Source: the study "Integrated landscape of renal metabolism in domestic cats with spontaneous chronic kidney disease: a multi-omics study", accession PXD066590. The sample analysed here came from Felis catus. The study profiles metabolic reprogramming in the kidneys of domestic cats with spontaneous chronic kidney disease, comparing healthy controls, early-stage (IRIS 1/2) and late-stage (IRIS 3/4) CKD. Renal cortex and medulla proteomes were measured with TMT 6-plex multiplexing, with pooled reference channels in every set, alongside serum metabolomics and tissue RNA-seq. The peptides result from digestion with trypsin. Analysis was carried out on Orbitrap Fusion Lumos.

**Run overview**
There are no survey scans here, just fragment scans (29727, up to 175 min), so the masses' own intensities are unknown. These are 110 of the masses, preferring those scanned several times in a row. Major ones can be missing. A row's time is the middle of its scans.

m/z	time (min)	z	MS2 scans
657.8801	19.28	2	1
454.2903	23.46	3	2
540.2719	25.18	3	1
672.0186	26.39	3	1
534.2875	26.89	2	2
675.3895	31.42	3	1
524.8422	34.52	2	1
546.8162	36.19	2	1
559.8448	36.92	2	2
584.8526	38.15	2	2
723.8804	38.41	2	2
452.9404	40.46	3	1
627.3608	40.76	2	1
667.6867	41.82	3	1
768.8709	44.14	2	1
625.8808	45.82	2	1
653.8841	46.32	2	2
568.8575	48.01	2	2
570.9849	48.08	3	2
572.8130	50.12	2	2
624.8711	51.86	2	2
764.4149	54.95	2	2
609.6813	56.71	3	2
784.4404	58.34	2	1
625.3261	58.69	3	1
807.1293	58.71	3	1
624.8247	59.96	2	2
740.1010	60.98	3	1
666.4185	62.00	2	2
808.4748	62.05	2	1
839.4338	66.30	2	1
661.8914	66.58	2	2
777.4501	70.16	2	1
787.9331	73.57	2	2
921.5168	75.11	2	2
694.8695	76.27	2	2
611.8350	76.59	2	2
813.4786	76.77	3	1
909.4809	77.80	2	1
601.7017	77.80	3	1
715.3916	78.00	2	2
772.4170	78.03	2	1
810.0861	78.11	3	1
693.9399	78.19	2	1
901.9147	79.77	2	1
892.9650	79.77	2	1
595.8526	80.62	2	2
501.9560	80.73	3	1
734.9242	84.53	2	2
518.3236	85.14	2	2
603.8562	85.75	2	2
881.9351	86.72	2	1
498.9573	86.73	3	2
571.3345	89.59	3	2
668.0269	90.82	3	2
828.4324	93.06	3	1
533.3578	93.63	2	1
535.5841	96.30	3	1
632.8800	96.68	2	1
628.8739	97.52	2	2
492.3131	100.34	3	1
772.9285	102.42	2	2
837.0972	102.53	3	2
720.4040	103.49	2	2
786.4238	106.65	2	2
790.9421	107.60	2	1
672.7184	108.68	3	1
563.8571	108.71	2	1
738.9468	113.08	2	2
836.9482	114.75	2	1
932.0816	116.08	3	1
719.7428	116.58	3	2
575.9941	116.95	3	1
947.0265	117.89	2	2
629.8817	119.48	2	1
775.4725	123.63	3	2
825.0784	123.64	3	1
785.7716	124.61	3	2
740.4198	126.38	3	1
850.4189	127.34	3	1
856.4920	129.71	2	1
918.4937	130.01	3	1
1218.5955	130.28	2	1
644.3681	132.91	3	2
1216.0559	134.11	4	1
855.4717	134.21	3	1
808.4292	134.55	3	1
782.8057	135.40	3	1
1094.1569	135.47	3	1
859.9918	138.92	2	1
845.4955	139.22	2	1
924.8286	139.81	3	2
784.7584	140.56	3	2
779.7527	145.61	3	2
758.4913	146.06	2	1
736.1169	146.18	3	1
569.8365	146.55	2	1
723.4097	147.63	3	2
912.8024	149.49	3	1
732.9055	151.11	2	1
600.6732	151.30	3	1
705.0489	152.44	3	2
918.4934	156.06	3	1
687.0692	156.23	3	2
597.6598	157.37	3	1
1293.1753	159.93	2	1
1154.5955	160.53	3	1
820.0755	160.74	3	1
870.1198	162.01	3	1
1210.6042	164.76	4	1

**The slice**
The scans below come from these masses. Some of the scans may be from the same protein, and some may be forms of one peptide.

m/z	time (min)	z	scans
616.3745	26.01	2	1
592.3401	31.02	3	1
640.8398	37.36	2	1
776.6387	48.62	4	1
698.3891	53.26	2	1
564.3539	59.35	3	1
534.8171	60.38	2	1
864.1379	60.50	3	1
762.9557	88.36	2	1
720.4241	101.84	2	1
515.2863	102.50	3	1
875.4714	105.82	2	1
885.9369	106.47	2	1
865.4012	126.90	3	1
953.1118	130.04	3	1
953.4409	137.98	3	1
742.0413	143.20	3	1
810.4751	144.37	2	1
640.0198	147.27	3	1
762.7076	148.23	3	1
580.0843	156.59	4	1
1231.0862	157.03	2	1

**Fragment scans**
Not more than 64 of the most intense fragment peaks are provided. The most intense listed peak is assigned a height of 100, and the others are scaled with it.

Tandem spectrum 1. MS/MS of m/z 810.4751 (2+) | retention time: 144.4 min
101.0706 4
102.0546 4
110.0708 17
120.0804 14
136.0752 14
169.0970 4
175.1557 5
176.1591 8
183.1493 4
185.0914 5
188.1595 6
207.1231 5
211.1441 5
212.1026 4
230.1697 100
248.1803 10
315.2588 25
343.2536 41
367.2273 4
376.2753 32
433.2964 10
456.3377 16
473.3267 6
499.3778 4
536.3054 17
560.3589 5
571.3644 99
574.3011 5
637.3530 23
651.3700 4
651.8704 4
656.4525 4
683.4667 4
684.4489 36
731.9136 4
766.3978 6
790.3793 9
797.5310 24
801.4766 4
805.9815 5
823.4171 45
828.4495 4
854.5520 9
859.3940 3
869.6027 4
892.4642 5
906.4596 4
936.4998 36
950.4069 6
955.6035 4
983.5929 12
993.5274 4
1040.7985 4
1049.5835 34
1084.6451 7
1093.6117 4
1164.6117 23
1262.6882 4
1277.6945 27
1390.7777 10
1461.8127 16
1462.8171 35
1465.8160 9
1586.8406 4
Top hit: [TMT6plex]-ILDILGETC[Carbamidomethyl]K[TMT6plex], very strong
Source protein: Scaffold attachment factor B (SAFB, A0ABI7ZQH9)
Fragment ions:
mz,ion
230.1697,intact tag
571.3644,b(3)
823.4171,y(5)
343.2536,b(1)
936.4998,y(6)
684.4489,b(4)
1049.5835,y(7)
376.2753,y(1)
1277.6945,y(9)
315.2588,a(1)
797.5310,b(5)
1164.6117,y(8)
637.3530,y(3)
536.3054,y(2)
456.3377,b(2)
983.5929,b(7)
854.5520,b(6)
1084.6451,b(8)
766.3978,y(4)
574.3011,y(8)-17^2+
102.0546,imm. E
955.6035,a(7)
656.4525,a(4)
801.4766,parent-18^2+

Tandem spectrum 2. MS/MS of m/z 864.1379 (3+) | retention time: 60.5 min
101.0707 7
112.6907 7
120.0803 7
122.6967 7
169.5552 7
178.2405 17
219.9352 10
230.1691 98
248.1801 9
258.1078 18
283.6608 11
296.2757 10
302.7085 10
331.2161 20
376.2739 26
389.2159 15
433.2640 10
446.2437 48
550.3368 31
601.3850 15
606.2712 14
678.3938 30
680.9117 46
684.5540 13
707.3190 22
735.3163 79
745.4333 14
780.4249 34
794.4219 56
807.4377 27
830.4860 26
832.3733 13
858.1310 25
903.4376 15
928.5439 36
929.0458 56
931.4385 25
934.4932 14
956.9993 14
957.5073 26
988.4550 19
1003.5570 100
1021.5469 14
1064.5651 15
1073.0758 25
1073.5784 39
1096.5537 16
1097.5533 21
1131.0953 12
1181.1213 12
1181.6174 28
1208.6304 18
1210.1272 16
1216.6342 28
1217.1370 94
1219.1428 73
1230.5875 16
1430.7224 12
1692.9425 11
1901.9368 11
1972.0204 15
Top hit: [TMT6plex]-TDC[Carbamidomethyl]EPVGLEK[TMT6plex]PVEQSSK[TMT6plex], very strong
Source protein: Scaffold attachment factor B (SAFB, A0ABI7ZQH9)
Fragment ions:
mz,ion
1003.5570,y(7)
230.1691,intact tag
735.3163,b(4)
929.0458,y(13)^2+ isotope
794.4219,b(10)^2+
446.2437,b(2)
680.9117,y(8)^2+
1073.5784,y(15)^2+ isotope
928.5439,y(13)^2+
550.3368,y(3)
678.3938,y(4)
807.4377,y(5)
376.2739,y(1)
957.5073,b(13)^2+ isotope
830.4860,y(11)^2+
858.1310,parent-18^3+
1073.0758,y(15)^2+
931.4385,b(6)
707.3190,a(4)
331.2161,b(1)
988.4550,b(7)
258.1078,internal EQ
1230.5875,b(9)
903.4376,a(6)
606.2712,b(3)
956.9993,b(13)^2+
745.4333,y(9)^2+
832.3733,b(5)
101.0707,imm. Q

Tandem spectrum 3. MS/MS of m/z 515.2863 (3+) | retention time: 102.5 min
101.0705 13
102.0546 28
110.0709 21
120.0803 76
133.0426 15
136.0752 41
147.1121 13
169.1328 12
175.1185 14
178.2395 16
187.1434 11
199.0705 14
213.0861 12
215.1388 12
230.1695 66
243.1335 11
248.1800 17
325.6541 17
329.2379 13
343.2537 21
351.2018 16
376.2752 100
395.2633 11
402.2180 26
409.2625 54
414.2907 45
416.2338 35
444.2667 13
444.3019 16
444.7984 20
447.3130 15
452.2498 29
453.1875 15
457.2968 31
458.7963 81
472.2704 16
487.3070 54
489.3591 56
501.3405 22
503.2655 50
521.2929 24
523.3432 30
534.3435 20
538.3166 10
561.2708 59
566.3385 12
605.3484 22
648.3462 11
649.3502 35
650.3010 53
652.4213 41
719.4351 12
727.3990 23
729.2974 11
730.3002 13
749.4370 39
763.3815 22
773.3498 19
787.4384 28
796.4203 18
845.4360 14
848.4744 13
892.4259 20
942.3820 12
Top hit: [TMT6plex]-DSAM[Oxidation]LEYLK[TMT6plex], very strong
Source protein: FERM domain-containing protein (EZR, A0ABI7YAT5)
Fragment ions:
mz,ion
376.2752,y(1)
230.1695,intact tag
489.3591,y(2)
650.3010,b(4)
503.2655,b(3)
652.4213,y(3)
136.0752,imm. Y
102.0546,imm. E
521.2929,y(6)^2+
763.3815,b(5)
892.4259,b(6)

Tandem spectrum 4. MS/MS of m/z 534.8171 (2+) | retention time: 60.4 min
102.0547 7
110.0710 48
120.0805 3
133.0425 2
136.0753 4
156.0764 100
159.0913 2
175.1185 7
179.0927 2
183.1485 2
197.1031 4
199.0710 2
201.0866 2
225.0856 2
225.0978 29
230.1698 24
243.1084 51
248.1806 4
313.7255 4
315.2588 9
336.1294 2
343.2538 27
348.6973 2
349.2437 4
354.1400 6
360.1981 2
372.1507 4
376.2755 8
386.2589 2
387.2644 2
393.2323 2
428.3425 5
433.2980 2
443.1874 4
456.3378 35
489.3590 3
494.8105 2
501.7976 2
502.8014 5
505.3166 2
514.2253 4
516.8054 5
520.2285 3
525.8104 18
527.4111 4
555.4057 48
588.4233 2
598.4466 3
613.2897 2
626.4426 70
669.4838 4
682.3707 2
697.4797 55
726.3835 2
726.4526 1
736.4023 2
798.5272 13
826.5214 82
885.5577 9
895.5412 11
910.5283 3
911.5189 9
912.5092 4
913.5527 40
Top hit: [TMT6plex]-LLVAAESH, very strong
Source protein: LRRCT domain-containing protein (LRG1, A0ABI8ARC5)
Fragment ions:
mz,ion
156.0764,y(1)
826.5214,b(6)
626.4426,b(4)
697.4797,b(5)
243.1084,y(2)
110.0710,imm. H
555.4057,b(3)
913.5527,b(7)
456.3378,b(2)
225.0978,y(2)-18
343.2538,b(1)
230.1698,intact tag
525.8104,parent-18^2+
798.5272,a(6)
895.5412,b(7)-18
885.5577,a(7)
315.2588,a(1)
102.0547,imm. E
354.1400,y(3)-18
428.3425,a(2)
372.1507,y(3)
443.1874,y(4)
527.4111,a(3)
514.2253,y(5)
669.4838,a(5)
598.4466,a(4)
201.0866,internal AE
613.2897,y(6)
726.3835,y(7)

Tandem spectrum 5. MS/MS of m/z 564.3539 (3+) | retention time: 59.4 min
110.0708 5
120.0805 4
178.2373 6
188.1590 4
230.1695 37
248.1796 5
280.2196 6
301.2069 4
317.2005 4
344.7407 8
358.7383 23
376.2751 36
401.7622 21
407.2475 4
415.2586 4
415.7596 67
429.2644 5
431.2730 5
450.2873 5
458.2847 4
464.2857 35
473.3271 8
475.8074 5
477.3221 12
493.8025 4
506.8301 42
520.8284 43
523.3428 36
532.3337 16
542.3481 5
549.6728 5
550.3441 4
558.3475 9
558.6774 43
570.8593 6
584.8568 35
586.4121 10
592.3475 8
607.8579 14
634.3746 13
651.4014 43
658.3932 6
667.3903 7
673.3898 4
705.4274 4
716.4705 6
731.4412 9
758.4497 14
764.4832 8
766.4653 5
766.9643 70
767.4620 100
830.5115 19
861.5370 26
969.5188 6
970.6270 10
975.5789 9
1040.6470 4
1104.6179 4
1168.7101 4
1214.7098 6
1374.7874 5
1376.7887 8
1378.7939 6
Top hit: [TMT6plex]-K[TMT6plex]ENPLQFK[TMT6plex], very strong
Source protein: FERM domain-containing protein (EZR, A0ABI7YAT5)
Fragment ions:
mz,ion
415.7596,b(3)^2+
520.8284,b(5)^2+
558.6774,parent-17^3+
651.4014,y(3)
230.1695,intact tag
523.3428,y(2)
376.2751,y(1)
464.2857,b(4)^2+
584.8568,b(6)^2+
861.5370,y(5)
358.7383,b(2)^2+
830.5115,b(3)
634.3746,y(3)-17
558.3475,parent-18^3+
975.5789,y(6)
764.4832,y(4)
658.3932,b(7)^2+
716.4705,b(2)
431.2730,y(5)^2+
120.0805,imm. F
1040.6470,b(5)
407.2475,b(3)-17^2+
1168.7101,b(6)
1104.6179,y(7)

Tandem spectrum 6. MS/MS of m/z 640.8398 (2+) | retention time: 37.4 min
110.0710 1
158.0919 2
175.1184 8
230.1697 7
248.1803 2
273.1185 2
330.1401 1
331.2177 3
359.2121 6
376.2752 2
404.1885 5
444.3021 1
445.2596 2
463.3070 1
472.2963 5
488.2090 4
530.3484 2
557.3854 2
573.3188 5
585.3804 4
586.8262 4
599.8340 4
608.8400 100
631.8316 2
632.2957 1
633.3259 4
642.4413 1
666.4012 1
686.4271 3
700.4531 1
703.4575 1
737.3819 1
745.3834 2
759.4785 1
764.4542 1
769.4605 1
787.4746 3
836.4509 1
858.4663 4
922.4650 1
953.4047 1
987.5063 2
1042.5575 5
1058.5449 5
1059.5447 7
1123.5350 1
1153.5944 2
Top hit: [TMT6plex]-ELLTTM[Oxidation]GDR, very strong
Source protein: EF-hand domain-containing protein (COX11, A0ABI7WII9)
Fragment ions:
mz,ion
608.8400,parent-64^2+
175.1184,y(1)
230.1697,intact tag
359.2121,b(1)
1042.5575,b(8)-64
472.2963,b(2)
858.4663,y(8)-64
585.3804,b(3)
686.4271,b(4)
787.4746,b(5)
331.2177,a(1)
631.8316,parent-18^2+
557.3854,a(3)
273.1185,y(2)-17
158.0919,y(1)-17
745.3834,y(7)-64
330.1401,y(3)-17
632.2957,y(6)-64
759.4785,a(5)
922.4650,y(8)
769.4605,b(5)-18
444.3021,a(2)

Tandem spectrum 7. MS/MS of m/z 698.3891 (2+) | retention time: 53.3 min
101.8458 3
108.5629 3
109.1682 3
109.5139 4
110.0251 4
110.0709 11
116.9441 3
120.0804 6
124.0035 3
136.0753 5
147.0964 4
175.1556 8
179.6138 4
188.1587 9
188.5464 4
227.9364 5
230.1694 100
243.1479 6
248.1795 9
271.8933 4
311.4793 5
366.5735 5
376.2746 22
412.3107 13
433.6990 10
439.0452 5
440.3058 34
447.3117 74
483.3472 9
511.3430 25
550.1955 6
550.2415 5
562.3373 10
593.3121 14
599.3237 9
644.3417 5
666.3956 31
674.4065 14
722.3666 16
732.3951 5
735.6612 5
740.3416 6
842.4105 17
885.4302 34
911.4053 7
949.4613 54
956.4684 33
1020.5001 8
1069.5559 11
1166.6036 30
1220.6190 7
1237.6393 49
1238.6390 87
Top hit: [TMT6plex]-PLAYC[Carbamidomethyl]DAK[TMT6plex], strong
Fragment ions:
mz,ion
230.1694,intact tag
447.3117,y(2)
949.4613,b(6)
885.4302,y(5)
440.3058,b(2)
956.4684,y(6)
511.3430,b(3)
376.2746,y(1)
722.3666,y(4)
674.4065,b(4)
412.3107,a(2)
1069.5559,y(7)
562.3373,y(3)
483.3472,a(3)
1020.5001,b(7)
136.0753,imm. Y

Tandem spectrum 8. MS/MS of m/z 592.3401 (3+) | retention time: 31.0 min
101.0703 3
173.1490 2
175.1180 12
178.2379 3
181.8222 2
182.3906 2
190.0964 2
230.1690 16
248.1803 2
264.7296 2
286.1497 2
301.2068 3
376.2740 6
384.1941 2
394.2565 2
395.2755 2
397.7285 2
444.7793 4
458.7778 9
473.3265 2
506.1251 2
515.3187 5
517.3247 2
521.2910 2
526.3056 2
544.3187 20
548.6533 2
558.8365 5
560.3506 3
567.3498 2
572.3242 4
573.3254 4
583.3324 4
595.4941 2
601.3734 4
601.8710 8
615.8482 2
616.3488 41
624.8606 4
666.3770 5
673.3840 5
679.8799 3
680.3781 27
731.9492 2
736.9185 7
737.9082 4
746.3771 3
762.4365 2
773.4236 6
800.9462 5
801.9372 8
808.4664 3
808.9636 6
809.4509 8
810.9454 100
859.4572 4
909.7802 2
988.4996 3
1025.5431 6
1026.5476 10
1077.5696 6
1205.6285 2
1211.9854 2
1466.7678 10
Top hit: [TMT6plex]-AEK[TMT6plex]ELSDQIQR, very strong
Source protein: FERM domain-containing protein (EZR, A0ABI7YAT5)
Fragment ions:
mz,ion
616.3488,b(7)^2+
680.3781,b(8)^2+
544.3187,y(4)
230.1690,intact tag
175.1180,y(1)
458.7778,b(4)^2+
736.9185,b(9)^2+
515.3187,b(5)^2+
673.3840,y(9)^2+
558.8365,b(6)^2+
800.9462,b(10)^2+
737.9082,y(10)^2+
859.4572,y(7)
301.2068,b(1)
746.3771,y(6)
988.4996,y(8)
101.0703,imm. Q
526.3056,y(4)-18
286.1497,y(2)-17
394.2565,b(3)^2+

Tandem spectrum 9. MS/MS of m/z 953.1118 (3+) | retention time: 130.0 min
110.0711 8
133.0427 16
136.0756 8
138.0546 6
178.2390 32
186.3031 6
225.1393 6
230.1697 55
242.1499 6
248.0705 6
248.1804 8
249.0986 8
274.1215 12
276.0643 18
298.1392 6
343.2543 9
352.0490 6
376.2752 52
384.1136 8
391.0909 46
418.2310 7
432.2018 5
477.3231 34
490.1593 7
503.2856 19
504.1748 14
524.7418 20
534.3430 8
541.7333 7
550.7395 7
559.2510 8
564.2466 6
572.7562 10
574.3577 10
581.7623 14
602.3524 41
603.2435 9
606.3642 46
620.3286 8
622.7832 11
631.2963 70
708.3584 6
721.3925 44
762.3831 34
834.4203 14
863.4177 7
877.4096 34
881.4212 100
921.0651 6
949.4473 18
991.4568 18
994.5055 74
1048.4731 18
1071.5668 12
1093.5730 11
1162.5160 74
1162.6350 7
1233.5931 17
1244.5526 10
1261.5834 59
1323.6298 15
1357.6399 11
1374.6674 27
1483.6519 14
Top hit: [TMT6plex]-IC[Carbamidomethyl]VC[Carbamidomethyl]DNGNVLC[Carbamidomethyl]DDVIC[Carbamidomethyl]DETK[TMT6plex], very strong
Source protein: Collagen type I alpha 1 chain (COL1A1, A0ABI7YWL3)
Fragment ions:
mz,ion
881.4212,y(5)
994.5055,y(6)
1162.5160,b(8)
1261.5834,b(9)
230.1697,intact tag
376.2752,y(1)
391.0909,internal C[Carbamidomethyl]DD
606.3642,y(3)
721.3925,y(4)
602.3524,b(3)
477.3231,y(2)
762.3831,b(4)
877.4096,b(5)
1374.6674,b(10)
503.2856,b(2)
276.0643,internal C[Carbamidomethyl]D
1048.4731,b(7)
991.4568,b(6)
1233.5931,a(9)
133.0427,imm. C(cam)
1323.6298,y(9)
1483.6519,y(10)
504.1748,internal LC[Carbamidomethyl]DD
274.1215,internal LC[Carbamidomethyl]
1093.5730,y(7)
1357.6399,b(10)-17
574.3577,a(3)
1244.5526,b(9)-17
343.2543,b(1)
490.1593,internal C[Carbamidomethyl]DDV
863.4177,y(5)-18
248.0705,internal C[Carbamidomethyl]D-28

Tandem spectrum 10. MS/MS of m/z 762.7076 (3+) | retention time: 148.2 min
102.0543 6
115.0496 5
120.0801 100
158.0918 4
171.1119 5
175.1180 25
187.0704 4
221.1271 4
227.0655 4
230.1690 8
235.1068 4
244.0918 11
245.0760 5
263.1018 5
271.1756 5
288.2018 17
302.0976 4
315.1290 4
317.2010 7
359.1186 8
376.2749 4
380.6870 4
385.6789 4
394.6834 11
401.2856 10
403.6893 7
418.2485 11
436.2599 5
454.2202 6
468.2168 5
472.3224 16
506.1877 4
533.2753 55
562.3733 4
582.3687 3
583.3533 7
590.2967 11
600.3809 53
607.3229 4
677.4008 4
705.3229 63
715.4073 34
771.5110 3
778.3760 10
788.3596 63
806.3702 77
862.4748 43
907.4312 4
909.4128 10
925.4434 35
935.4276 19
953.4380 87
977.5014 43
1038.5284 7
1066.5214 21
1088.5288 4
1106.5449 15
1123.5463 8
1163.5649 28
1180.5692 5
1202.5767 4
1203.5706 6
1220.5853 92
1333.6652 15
Top hit: no peptide assigned

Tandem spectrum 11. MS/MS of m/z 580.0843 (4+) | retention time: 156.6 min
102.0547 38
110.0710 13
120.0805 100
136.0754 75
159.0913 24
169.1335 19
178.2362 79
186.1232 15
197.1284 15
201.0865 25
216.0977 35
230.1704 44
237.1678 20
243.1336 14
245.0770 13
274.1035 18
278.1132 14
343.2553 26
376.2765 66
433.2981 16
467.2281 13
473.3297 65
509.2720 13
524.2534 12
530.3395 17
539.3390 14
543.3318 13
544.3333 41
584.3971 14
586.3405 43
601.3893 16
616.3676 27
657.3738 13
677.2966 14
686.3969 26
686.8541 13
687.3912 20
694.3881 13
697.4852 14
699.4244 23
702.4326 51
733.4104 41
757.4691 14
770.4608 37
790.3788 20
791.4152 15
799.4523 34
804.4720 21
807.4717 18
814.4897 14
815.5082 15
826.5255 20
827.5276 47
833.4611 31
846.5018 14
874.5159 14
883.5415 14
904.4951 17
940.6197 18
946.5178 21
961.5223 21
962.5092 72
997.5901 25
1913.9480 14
Top hit: [TMT6plex]-QLDFLDLSNNLLTGAPK[TMT6plex], very strong
Source protein: LRRCT domain-containing protein (LRG1, A0ABI8ARC5)
Fragment ions:
mz,ion
120.0805,imm. F
376.2765,y(1)
473.3297,y(2)
702.4326,y(5)
230.1704,intact tag
586.3405,b(3)
733.4104,b(4)
961.5223,b(6)
237.1678,y(2)^2+
601.3893,y(4)
846.5018,b(5)

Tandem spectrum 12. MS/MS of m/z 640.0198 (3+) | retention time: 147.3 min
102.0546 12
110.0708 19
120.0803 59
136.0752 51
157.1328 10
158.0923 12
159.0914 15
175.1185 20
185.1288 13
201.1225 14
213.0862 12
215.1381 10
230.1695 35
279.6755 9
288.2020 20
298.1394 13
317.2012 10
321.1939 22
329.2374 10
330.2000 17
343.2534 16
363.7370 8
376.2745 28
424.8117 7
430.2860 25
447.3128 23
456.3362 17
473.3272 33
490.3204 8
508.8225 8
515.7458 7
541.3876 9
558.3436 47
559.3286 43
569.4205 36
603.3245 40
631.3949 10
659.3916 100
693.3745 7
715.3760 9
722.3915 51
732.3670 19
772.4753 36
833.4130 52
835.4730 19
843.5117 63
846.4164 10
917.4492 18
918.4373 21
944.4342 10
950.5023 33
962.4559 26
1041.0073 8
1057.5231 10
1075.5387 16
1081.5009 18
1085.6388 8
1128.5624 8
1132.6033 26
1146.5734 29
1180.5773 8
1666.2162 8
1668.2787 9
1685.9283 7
Top hit: [TMT6plex]-SLQTLALETEWELR, very strong
Source protein: ER membrane protein complex subunit 1 (EMC1, A0ABI7ZPV3)
Fragment ions:
mz,ion
659.3916,b(4)
843.5117,b(6)
833.4130,y(6)
558.3436,b(3)
603.3245,y(4)
772.4753,b(5)
230.1695,intact tag
1146.5734,y(9)
962.4559,y(7)
430.2860,b(2)
288.2020,y(2)
175.1185,y(1)
732.3670,y(5)
1075.5387,y(8)
159.0914,imm. W
185.1288,internal LA
158.0923,y(1)-17
102.0546,imm. E
631.3949,a(4)
1057.5231,y(8)-18
157.1328,internal LA-28
317.2012,b(1)
215.1381,internal TL
1128.5624,y(9)-18
1085.6388,b(8)

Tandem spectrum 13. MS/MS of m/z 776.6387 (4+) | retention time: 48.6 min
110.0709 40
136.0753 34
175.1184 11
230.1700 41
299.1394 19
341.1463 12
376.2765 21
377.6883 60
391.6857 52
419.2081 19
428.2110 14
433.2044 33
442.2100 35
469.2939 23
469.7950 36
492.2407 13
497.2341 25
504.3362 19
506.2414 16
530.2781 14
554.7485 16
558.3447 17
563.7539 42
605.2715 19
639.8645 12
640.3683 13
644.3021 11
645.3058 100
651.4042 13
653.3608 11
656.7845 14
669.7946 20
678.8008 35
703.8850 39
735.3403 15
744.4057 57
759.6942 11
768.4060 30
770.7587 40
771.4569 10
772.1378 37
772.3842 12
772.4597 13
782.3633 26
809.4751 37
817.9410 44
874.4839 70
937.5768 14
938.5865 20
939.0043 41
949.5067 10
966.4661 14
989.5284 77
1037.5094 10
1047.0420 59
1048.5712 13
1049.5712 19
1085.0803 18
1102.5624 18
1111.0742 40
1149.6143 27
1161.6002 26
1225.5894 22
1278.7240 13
Top hit: [TMT6plex]-DGQDHTQDTELVETRPAGDGTFQK[TMT6plex], very strong
Source protein: MHC class I antigen (FLAI-H, A0A516V183)
Fragment ions:
mz,ion
645.3058,b(4)
989.5284,y(16)^2+
874.4839,y(14)^2+
1047.0420,y(17)^2+
391.6857,b(5)^2+
817.9410,y(13)^2+
563.7539,b(8)^2+
230.1700,intact tag
939.0043,y(15)^2+
110.0709,imm. H
1111.0742,y(18)^2+
703.8850,y(11)^2+
809.4751,y(5)
772.1378,parent-18^4+
678.8008,b(10)^2+
442.2100,b(6)^2+
433.2044,b(6)-18^2+
768.4060,y(12)^2+
1149.6143,y(9)
782.3633,b(5)
1161.6002,y(19)^2+
497.2341,b(7)-18^2+
376.2765,y(1)
669.7946,b(10)-18^2+
605.2715,b(9)-18^2+
504.3362,y(2)
1102.5624,y(18)-17^2+
506.2414,b(7)^2+
554.7485,b(8)-18^2+
735.3403,b(11)^2+
530.2781,b(3)
651.4042,y(3)
341.1463,internal PAGD
772.3842,parent-17^4+
653.3608,y(10)^2+
Likely co-fragmented peptide: [TMT6plex]-SIQVNYNPNEPPK[TMT6plex]PNR/3 at m/z 775.76, with y(1) 175.1184, b(3) 558.3447, b(5) 771.4569, y(6) 937.5768, b(7) 1048.5712

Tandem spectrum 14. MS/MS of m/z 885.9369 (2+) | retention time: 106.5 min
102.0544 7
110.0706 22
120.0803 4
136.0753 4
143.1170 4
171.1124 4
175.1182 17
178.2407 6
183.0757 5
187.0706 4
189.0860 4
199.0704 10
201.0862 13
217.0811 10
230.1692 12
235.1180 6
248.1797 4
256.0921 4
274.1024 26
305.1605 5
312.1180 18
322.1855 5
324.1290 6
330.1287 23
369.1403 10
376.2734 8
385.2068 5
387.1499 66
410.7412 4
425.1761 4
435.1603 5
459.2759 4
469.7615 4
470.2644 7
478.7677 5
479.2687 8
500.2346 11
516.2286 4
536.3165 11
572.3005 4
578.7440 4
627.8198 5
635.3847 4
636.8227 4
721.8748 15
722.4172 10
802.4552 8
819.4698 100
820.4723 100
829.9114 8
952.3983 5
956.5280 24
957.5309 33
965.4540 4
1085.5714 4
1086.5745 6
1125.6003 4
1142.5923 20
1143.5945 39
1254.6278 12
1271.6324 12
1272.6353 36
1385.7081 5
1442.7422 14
Top hit: [Acetyl]-ASEGLEGEHPSVTLFR, very strong
Source protein: N-acyl-aliphatic-L-amino acid amidohydrolase (GFUS, A0ABI8A0W7)
Fragment ions:
mz,ion
820.4723,y(7) isotope
819.4698,y(7)
387.1499,b(4)
274.1024,internal SEG
956.5280,y(8)
330.1287,b(3)
110.0706,imm. H
1142.5923,y(10)
312.1180,b(3)-18
175.1182,y(1)
201.0862,b(2)
1271.6324,y(11)
500.2346,b(5)
536.3165,y(4)
722.4172,y(6)
199.0704,internal SE-18
217.0811,internal SE
369.1403,b(4)-18
102.0544,imm. E
235.1180,internal HP
324.1290,internal GEH
478.7677,y(8)^2+
952.3983,b(9)
385.2068,internal PSVT
322.1855,y(2)
305.1605,y(2)-17
183.0757,b(2)-18
171.1124,internal GL
469.7615,y(8)-18^2+
143.1170,internal GL-28
187.0706,internal EG
189.0860,internal SE-28
256.0921,internal SEG-18
635.3847,y(5)
120.0803,imm. F
516.2286,b(10)-18^2+
1085.5714,y(9)

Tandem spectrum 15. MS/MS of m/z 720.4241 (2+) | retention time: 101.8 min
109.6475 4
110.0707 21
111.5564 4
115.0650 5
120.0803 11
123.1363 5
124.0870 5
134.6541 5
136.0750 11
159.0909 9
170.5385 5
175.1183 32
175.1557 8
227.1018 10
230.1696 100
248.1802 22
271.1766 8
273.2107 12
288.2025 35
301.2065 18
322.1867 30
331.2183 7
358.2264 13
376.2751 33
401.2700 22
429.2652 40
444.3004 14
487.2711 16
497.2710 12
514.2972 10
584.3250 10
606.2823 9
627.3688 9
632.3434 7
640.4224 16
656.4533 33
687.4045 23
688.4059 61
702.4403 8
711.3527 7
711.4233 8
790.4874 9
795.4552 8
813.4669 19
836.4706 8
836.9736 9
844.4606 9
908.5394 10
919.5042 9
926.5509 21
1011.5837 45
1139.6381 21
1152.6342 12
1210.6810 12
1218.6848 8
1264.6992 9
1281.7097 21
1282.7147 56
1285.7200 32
Top hit: [TMT6plex]-AGAPTVSLPELR, very strong
Source protein: a variant or close relative of Rhodanese domain-containing protein (TSTD1, A0ABI7YFH6)
Fragment ions:
mz,ion
230.1696,intact tag
1011.5837,y(9)
429.2652,b(3)
288.2025,y(2)
175.1183,y(1)
401.2700,a(3)
926.5509,b(8)
1139.6381,y(11)
813.4669,b(7)
301.2065,b(1)
358.2264,b(2)
497.2710,y(4)-17
1152.6342,b(10)
273.2107,a(1)
514.2972,y(4)
908.5394,b(8)-18
627.3688,b(5)
711.4233,parent-18^2+
271.1766,y(2)-17
795.4552,b(7)-18

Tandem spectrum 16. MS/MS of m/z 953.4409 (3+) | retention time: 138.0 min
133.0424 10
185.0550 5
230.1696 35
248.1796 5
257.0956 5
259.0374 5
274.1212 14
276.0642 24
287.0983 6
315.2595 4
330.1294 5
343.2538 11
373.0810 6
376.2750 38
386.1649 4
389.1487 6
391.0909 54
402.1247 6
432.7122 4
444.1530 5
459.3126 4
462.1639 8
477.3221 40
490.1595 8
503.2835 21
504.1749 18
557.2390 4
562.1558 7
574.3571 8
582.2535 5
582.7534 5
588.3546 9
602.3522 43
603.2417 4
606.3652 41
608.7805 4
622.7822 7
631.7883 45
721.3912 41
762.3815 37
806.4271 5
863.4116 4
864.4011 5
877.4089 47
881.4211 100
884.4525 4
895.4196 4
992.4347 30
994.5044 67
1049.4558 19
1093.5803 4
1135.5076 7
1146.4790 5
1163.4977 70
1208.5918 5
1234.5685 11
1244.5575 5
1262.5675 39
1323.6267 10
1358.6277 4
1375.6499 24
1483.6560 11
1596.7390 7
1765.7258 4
Compared with scan 9, the neutral mass is about 0.99 Da heavier. Shared peaks include that scan's y(2), y(3), y(4), y(5), y(6), y(7), y(9) and y(10). Shifted by that mass: that scan's b(6) to 992.4347, b(7) to 1049.4558, b(8) to 1163.4977, b(9) to 1262.5675, b(10) to 1375.6499.
Top hit: [TMT6plex]-IC[Carbamidomethyl]VC[Carbamidomethyl]DN[Deamidated]GNVLC[Carbamidomethyl]DDVIC[Carbamidomethyl]DETK[TMT6plex], very strong
Source protein: Collagen type I alpha 1 chain (COL1A1, A0ABI7YWL3)
Fragment ions:
mz,ion
881.4211,y(5)
1163.4977,b(8)
994.5044,y(6)
391.0909,internal C[Carbamidomethyl]DN[Deamidated]
877.4089,b(5)
602.3522,b(3)
606.3652,y(3)
721.3912,y(4)
477.3221,y(2)
1262.5675,b(9)
376.2750,y(1)
762.3815,b(4)
230.1696,intact tag
992.4347,b(6)
276.0642,internal C[Carbamidomethyl]D
1375.6499,b(10)
503.2835,b(2)
1049.4558,b(7)
504.1749,internal LC[Carbamidomethyl]DD
274.1212,internal LC[Carbamidomethyl]
343.2538,b(1)
1483.6560,y(10)
1234.5685,a(9)
1323.6267,y(9)
133.0424,imm. C(cam)
588.3546,y(3)-18
490.1595,internal VC[Carbamidomethyl]DN[Deamidated]
574.3571,a(3)
1596.7390,y(11)
1135.5076,a(8)
287.0983,internal N[Deamidated]GN
389.1487,internal LC[Carbamidomethyl]D
402.1247,internal DN[Deamidated]GN
330.1294,internal DDV
864.4011,y(5)-17
1208.5918,y(8)
1146.4790,b(8)-17
1244.5575,b(9)-18
1358.6277,b(10)-17
386.1649,internal N[Deamidated]GNV
1093.5803,y(7)
315.2595,a(1)
459.3126,y(2)-18
863.4116,y(5)-18
1765.7258,b(13)

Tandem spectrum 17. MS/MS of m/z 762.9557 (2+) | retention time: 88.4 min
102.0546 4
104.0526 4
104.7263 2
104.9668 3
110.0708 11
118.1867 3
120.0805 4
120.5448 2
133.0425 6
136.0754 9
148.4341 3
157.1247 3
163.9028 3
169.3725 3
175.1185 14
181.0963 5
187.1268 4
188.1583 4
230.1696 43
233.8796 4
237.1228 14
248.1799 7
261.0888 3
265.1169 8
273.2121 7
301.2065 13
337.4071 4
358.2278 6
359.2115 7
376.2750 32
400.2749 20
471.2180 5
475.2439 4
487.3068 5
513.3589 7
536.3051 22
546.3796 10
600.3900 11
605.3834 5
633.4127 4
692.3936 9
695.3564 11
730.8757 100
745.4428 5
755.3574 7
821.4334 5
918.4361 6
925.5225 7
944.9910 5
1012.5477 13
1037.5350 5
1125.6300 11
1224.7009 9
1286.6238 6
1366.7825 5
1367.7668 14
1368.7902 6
Top hit: [TMT6plex]-AVISYSEGLK[TMT6plex], very strong
Source protein: Tetratricopeptide repeat domain 4 (TTC4, A0ABI7XY44)
Fragment ions:
mz,ion
230.1696,intact tag
376.2750,y(1)
400.2749,b(2)
1012.5477,y(7)
301.2065,b(1)
1125.6300,y(8)
600.3900,b(4)
546.3796,y(3)
1224.7009,y(9)
136.0754,imm. Y
513.3589,b(3)
925.5225,y(6)
273.2121,a(1)
745.4428,b(5)-18
102.0546,imm. E

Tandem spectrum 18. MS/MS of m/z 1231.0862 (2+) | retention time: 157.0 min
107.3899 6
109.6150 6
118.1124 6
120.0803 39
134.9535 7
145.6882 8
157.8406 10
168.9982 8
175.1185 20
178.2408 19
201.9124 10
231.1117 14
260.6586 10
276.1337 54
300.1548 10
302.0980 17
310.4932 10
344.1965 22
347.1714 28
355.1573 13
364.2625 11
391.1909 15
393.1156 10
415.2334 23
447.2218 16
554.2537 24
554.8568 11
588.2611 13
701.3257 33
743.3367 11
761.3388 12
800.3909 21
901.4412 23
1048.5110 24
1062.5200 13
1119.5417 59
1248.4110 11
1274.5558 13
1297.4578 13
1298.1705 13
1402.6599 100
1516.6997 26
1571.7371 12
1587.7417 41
Top hit: AGFALDEGLANPADAFTVFYSER, very strong
Source protein: N-acyl-aliphatic-L-amino acid amidohydrolase (GFUS, A0ABI8A0W7)
Fragment ions:
mz,ion
1402.6599,y(12)
1119.5417,y(9)
276.1337,b(3)
1587.7417,y(14)
120.0803,imm. F
701.3257,y(5)
347.1714,b(4)
1516.6997,y(13)
1048.5110,y(8)
554.2537,y(4)
901.4412,y(7)
800.3909,y(6)
175.1185,y(1)
302.0980,internal DEG
447.2218,internal FALD
391.1909,y(3)
355.1573,internal PADA
761.3388,b(8)
743.3367,b(8)-18
300.1548,internal ALD

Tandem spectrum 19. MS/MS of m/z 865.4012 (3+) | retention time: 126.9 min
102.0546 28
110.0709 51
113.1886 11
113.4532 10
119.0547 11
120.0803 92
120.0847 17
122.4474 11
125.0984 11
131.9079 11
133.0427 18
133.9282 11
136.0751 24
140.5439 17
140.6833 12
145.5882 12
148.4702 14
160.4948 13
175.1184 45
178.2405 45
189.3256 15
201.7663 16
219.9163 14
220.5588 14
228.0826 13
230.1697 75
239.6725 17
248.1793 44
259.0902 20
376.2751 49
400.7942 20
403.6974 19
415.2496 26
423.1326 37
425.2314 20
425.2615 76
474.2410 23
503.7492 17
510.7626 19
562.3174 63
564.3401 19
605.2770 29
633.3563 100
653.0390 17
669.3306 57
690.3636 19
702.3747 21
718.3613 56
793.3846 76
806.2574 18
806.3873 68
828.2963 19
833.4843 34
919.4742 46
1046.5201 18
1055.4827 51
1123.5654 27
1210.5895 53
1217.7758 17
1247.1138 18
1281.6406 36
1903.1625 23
Top hit: [TMT6plex]-NAFAC[Carbamidomethyl]FDEEASGFIHEDHLR, very strong
Source protein: a variant or close relative of EF-hand domain-containing protein (COX11, A0ABI7WII9)
Fragment ions:
mz,ion
633.3563,b(4)
120.0803,imm. F
425.2615,y(3)
793.3846,b(5)
230.1697,intact tag
806.3873,y(6)
562.3174,b(3)
669.3306,y(5)
1210.5895,y(10)
1055.4827,b(7)
110.0709,imm. H
919.4742,y(7)
175.1184,y(1)
423.1326,internal C[Carbamidomethyl]FD
1281.6406,y(11)
102.0546,imm. E
1123.5654,y(9)
415.2496,b(2)
259.0902,internal EE
403.6974,y(6)^2+
133.0427,imm. C(cam)

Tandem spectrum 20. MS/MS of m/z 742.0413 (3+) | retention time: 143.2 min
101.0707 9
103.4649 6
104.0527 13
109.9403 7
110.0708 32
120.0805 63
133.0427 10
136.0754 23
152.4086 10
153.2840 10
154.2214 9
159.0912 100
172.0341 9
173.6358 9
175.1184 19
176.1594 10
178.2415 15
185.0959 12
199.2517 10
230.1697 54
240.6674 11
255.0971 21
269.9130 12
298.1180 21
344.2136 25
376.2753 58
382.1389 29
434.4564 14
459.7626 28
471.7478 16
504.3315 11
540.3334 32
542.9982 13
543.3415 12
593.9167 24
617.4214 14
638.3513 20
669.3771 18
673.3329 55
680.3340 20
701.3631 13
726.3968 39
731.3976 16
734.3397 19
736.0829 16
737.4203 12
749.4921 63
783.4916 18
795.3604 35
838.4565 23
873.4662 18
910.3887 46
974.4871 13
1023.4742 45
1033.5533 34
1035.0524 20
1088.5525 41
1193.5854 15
Top hit: [TMT6plex]-NPVEGFSAGLIDDNDLYR, very strong
Source protein: UBC core domain-containing protein (UBE2G1, A0ABI7XIA6)
Fragment ions:
mz,ion
120.0805,imm. F
230.1697,intact tag
910.3887,y(7)
1023.4742,y(8)
1088.5525,b(9)
726.3968,b(5)
795.3604,y(6)
540.3334,b(3)
344.2136,b(1)
136.0754,imm. Y
680.3340,y(5)
175.1184,y(1)
669.3771,b(4)
873.4662,b(6)
1193.5854,y(10)

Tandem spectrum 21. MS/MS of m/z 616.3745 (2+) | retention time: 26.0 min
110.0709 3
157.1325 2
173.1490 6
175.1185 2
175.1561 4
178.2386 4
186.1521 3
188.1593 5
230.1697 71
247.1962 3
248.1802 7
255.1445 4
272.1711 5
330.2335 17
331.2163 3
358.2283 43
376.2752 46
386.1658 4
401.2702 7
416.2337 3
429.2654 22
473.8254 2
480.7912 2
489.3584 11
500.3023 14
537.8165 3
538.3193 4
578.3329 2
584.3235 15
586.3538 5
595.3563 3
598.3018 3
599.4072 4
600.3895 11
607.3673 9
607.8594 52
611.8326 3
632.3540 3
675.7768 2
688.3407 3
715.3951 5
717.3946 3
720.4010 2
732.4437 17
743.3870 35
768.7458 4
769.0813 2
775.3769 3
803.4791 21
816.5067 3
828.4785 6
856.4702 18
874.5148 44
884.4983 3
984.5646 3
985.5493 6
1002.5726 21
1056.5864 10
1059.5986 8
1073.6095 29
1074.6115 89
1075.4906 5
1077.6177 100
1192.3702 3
Top hit: [TMT6plex]-QAADQIK[TMT6plex], strong
Source protein: FERM domain-containing protein (EZR, A0ABI7YAT5)
Fragment ions:
mz,ion
230.1697,intact tag
607.8594,parent-17^2+
376.2752,y(1)
874.5148,y(6)
358.2283,b(1)
743.3870,b(5)
429.2654,b(2)
803.4791,y(5)
856.4702,b(6)
732.4437,y(4)
330.2335,a(1)
500.3023,b(3)
600.3895,y(3)-17
489.3584,y(2)
607.3673,parent-18^2+
401.2702,a(2)
828.4785,a(6)
715.3951,a(5)
599.4072,y(3)-18
386.1658,internal AADQ
598.3018,b(4)-17

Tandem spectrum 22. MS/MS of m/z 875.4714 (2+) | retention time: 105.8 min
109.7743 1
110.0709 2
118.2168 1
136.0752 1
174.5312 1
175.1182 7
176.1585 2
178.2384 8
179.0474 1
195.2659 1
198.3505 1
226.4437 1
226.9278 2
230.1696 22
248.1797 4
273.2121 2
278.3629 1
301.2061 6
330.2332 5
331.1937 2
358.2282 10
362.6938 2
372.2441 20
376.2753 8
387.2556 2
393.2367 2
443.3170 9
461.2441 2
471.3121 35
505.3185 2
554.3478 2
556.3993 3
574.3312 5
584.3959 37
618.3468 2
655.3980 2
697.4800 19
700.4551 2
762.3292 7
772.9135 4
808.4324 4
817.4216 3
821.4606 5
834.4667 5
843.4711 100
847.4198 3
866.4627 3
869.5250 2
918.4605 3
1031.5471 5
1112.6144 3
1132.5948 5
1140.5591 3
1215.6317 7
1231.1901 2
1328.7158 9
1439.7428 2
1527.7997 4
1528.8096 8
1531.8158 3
Top hit: [TMT6plex]-QLM[Oxidation]TLTNELSQAR, very strong
Source protein: FERM domain-containing protein (EZR, A0ABI7YAT5)
Fragment ions:
mz,ion
843.4711,parent-64^2+
471.3121,b(2)
230.1696,intact tag
358.2282,b(1)
443.3170,a(2)
1328.7158,y(12)-64
1215.6317,y(11)-64
175.1182,y(1)
1031.5471,y(9)
330.2332,a(1)
1132.5948,y(10)
574.3312,y(5)
817.4216,y(7)
918.4605,y(8)
1112.6144,b(8)-64
866.4627,parent-18^2+
554.3478,b(3)-64
618.3468,b(3)
869.5250,b(6)-64
655.3980,b(4)-64
461.2441,y(4)

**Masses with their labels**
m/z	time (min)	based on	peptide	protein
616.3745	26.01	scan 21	[TMT6plex]-QAADQIK[TMT6plex]	EZR
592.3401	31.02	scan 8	[TMT6plex]-AEK[TMT6plex]ELSDQIQR	EZR
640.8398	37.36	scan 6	[TMT6plex]-ELLTTM[Oxidation]GDR	COX11
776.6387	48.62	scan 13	[TMT6plex]-DGQDHTQDTELVETRPAGDGTFQK[TMT6plex]	FLAI-H
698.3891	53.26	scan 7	[TMT6plex]-PLAYC[Carbamidomethyl]DAK[TMT6plex]	-
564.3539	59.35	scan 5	[TMT6plex]-K[TMT6plex]ENPLQFK[TMT6plex]	EZR
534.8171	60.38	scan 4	[TMT6plex]-LLVAAESH	LRG1
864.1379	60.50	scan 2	[TMT6plex]-TDC[Carbamidomethyl]EPVGLEK[TMT6plex]PVEQSSK[TMT6plex]	SAFB
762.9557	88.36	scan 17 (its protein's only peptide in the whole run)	[TMT6plex]-AVISYSEGLK[TMT6plex]	TTC4 (rests on one peptide)
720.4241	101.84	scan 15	[TMT6plex]-AGAPTVSLPELR	a variant or close relative of TSTD1
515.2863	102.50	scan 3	[TMT6plex]-DSAM[Oxidation]LEYLK[TMT6plex]	EZR
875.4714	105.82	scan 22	[TMT6plex]-QLM[Oxidation]TLTNELSQAR	EZR
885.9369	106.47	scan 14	[Acetyl]-ASEGLEGEHPSVTLFR	GFUS
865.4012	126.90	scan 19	[TMT6plex]-NAFAC[Carbamidomethyl]FDEEASGFIHEDHLR	a variant or close relative of COX11
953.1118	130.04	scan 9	[TMT6plex]-IC[Carbamidomethyl]VC[Carbamidomethyl]DNGNVLC[Carbamidomethyl]DDVIC[Carbamidomethyl]DETK[TMT6plex]	COL1A1
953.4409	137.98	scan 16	[TMT6plex]-IC[Carbamidomethyl]VC[Carbamidomethyl]DN[Deamidated]GNVLC[Carbamidomethyl]DDVIC[Carbamidomethyl]DETK[TMT6plex]	COL1A1
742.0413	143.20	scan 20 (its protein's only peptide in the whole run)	[TMT6plex]-NPVEGFSAGLIDDNDLYR	UBE2G1 (rests on one peptide)
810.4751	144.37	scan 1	[TMT6plex]-ILDILGETC[Carbamidomethyl]K[TMT6plex]	SAFB
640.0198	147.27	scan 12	[TMT6plex]-SLQTLALETEWELR	EMC1
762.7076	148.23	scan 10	no label	-
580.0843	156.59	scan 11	[TMT6plex]-QLDFLDLSNNLLTGAPK[TMT6plex]	LRG1
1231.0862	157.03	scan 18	AGFALDEGLANPADAFTVFYSER	GFUS

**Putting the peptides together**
- Scans 1 and 2: 2 peptides of Scaffold attachment factor B (SAFB, A0ABI7ZQH9). These scans cover residues 355-364 and 445-461 of its 1041 residues.
- Scans 3, 5, 8, 21 and 22: 5 peptides of FERM domain-containing protein (EZR, A0ABI7YAT5). These scans cover residues 72-79, 185-193, 361-371, 406-412 and 530-542 of its 586 residues.
- Scans 4 and 11: 2 peptides of LRRCT domain-containing protein (LRG1, A0ABI8ARC5). These scans cover residues 335-351 and 413-420 of its 420 residues.
- Scans 6 and 19: 2 peptides of EF-hand domain-containing protein (COX11, A0ABI7WII9) or of its close relatives.
- Scans 14 and 18: 2 peptides of N-acyl-aliphatic-L-amino acid amidohydrolase (GFUS, A0ABI8A0W7). These scans cover residues 52-67 and 219-241 of its 458 residues.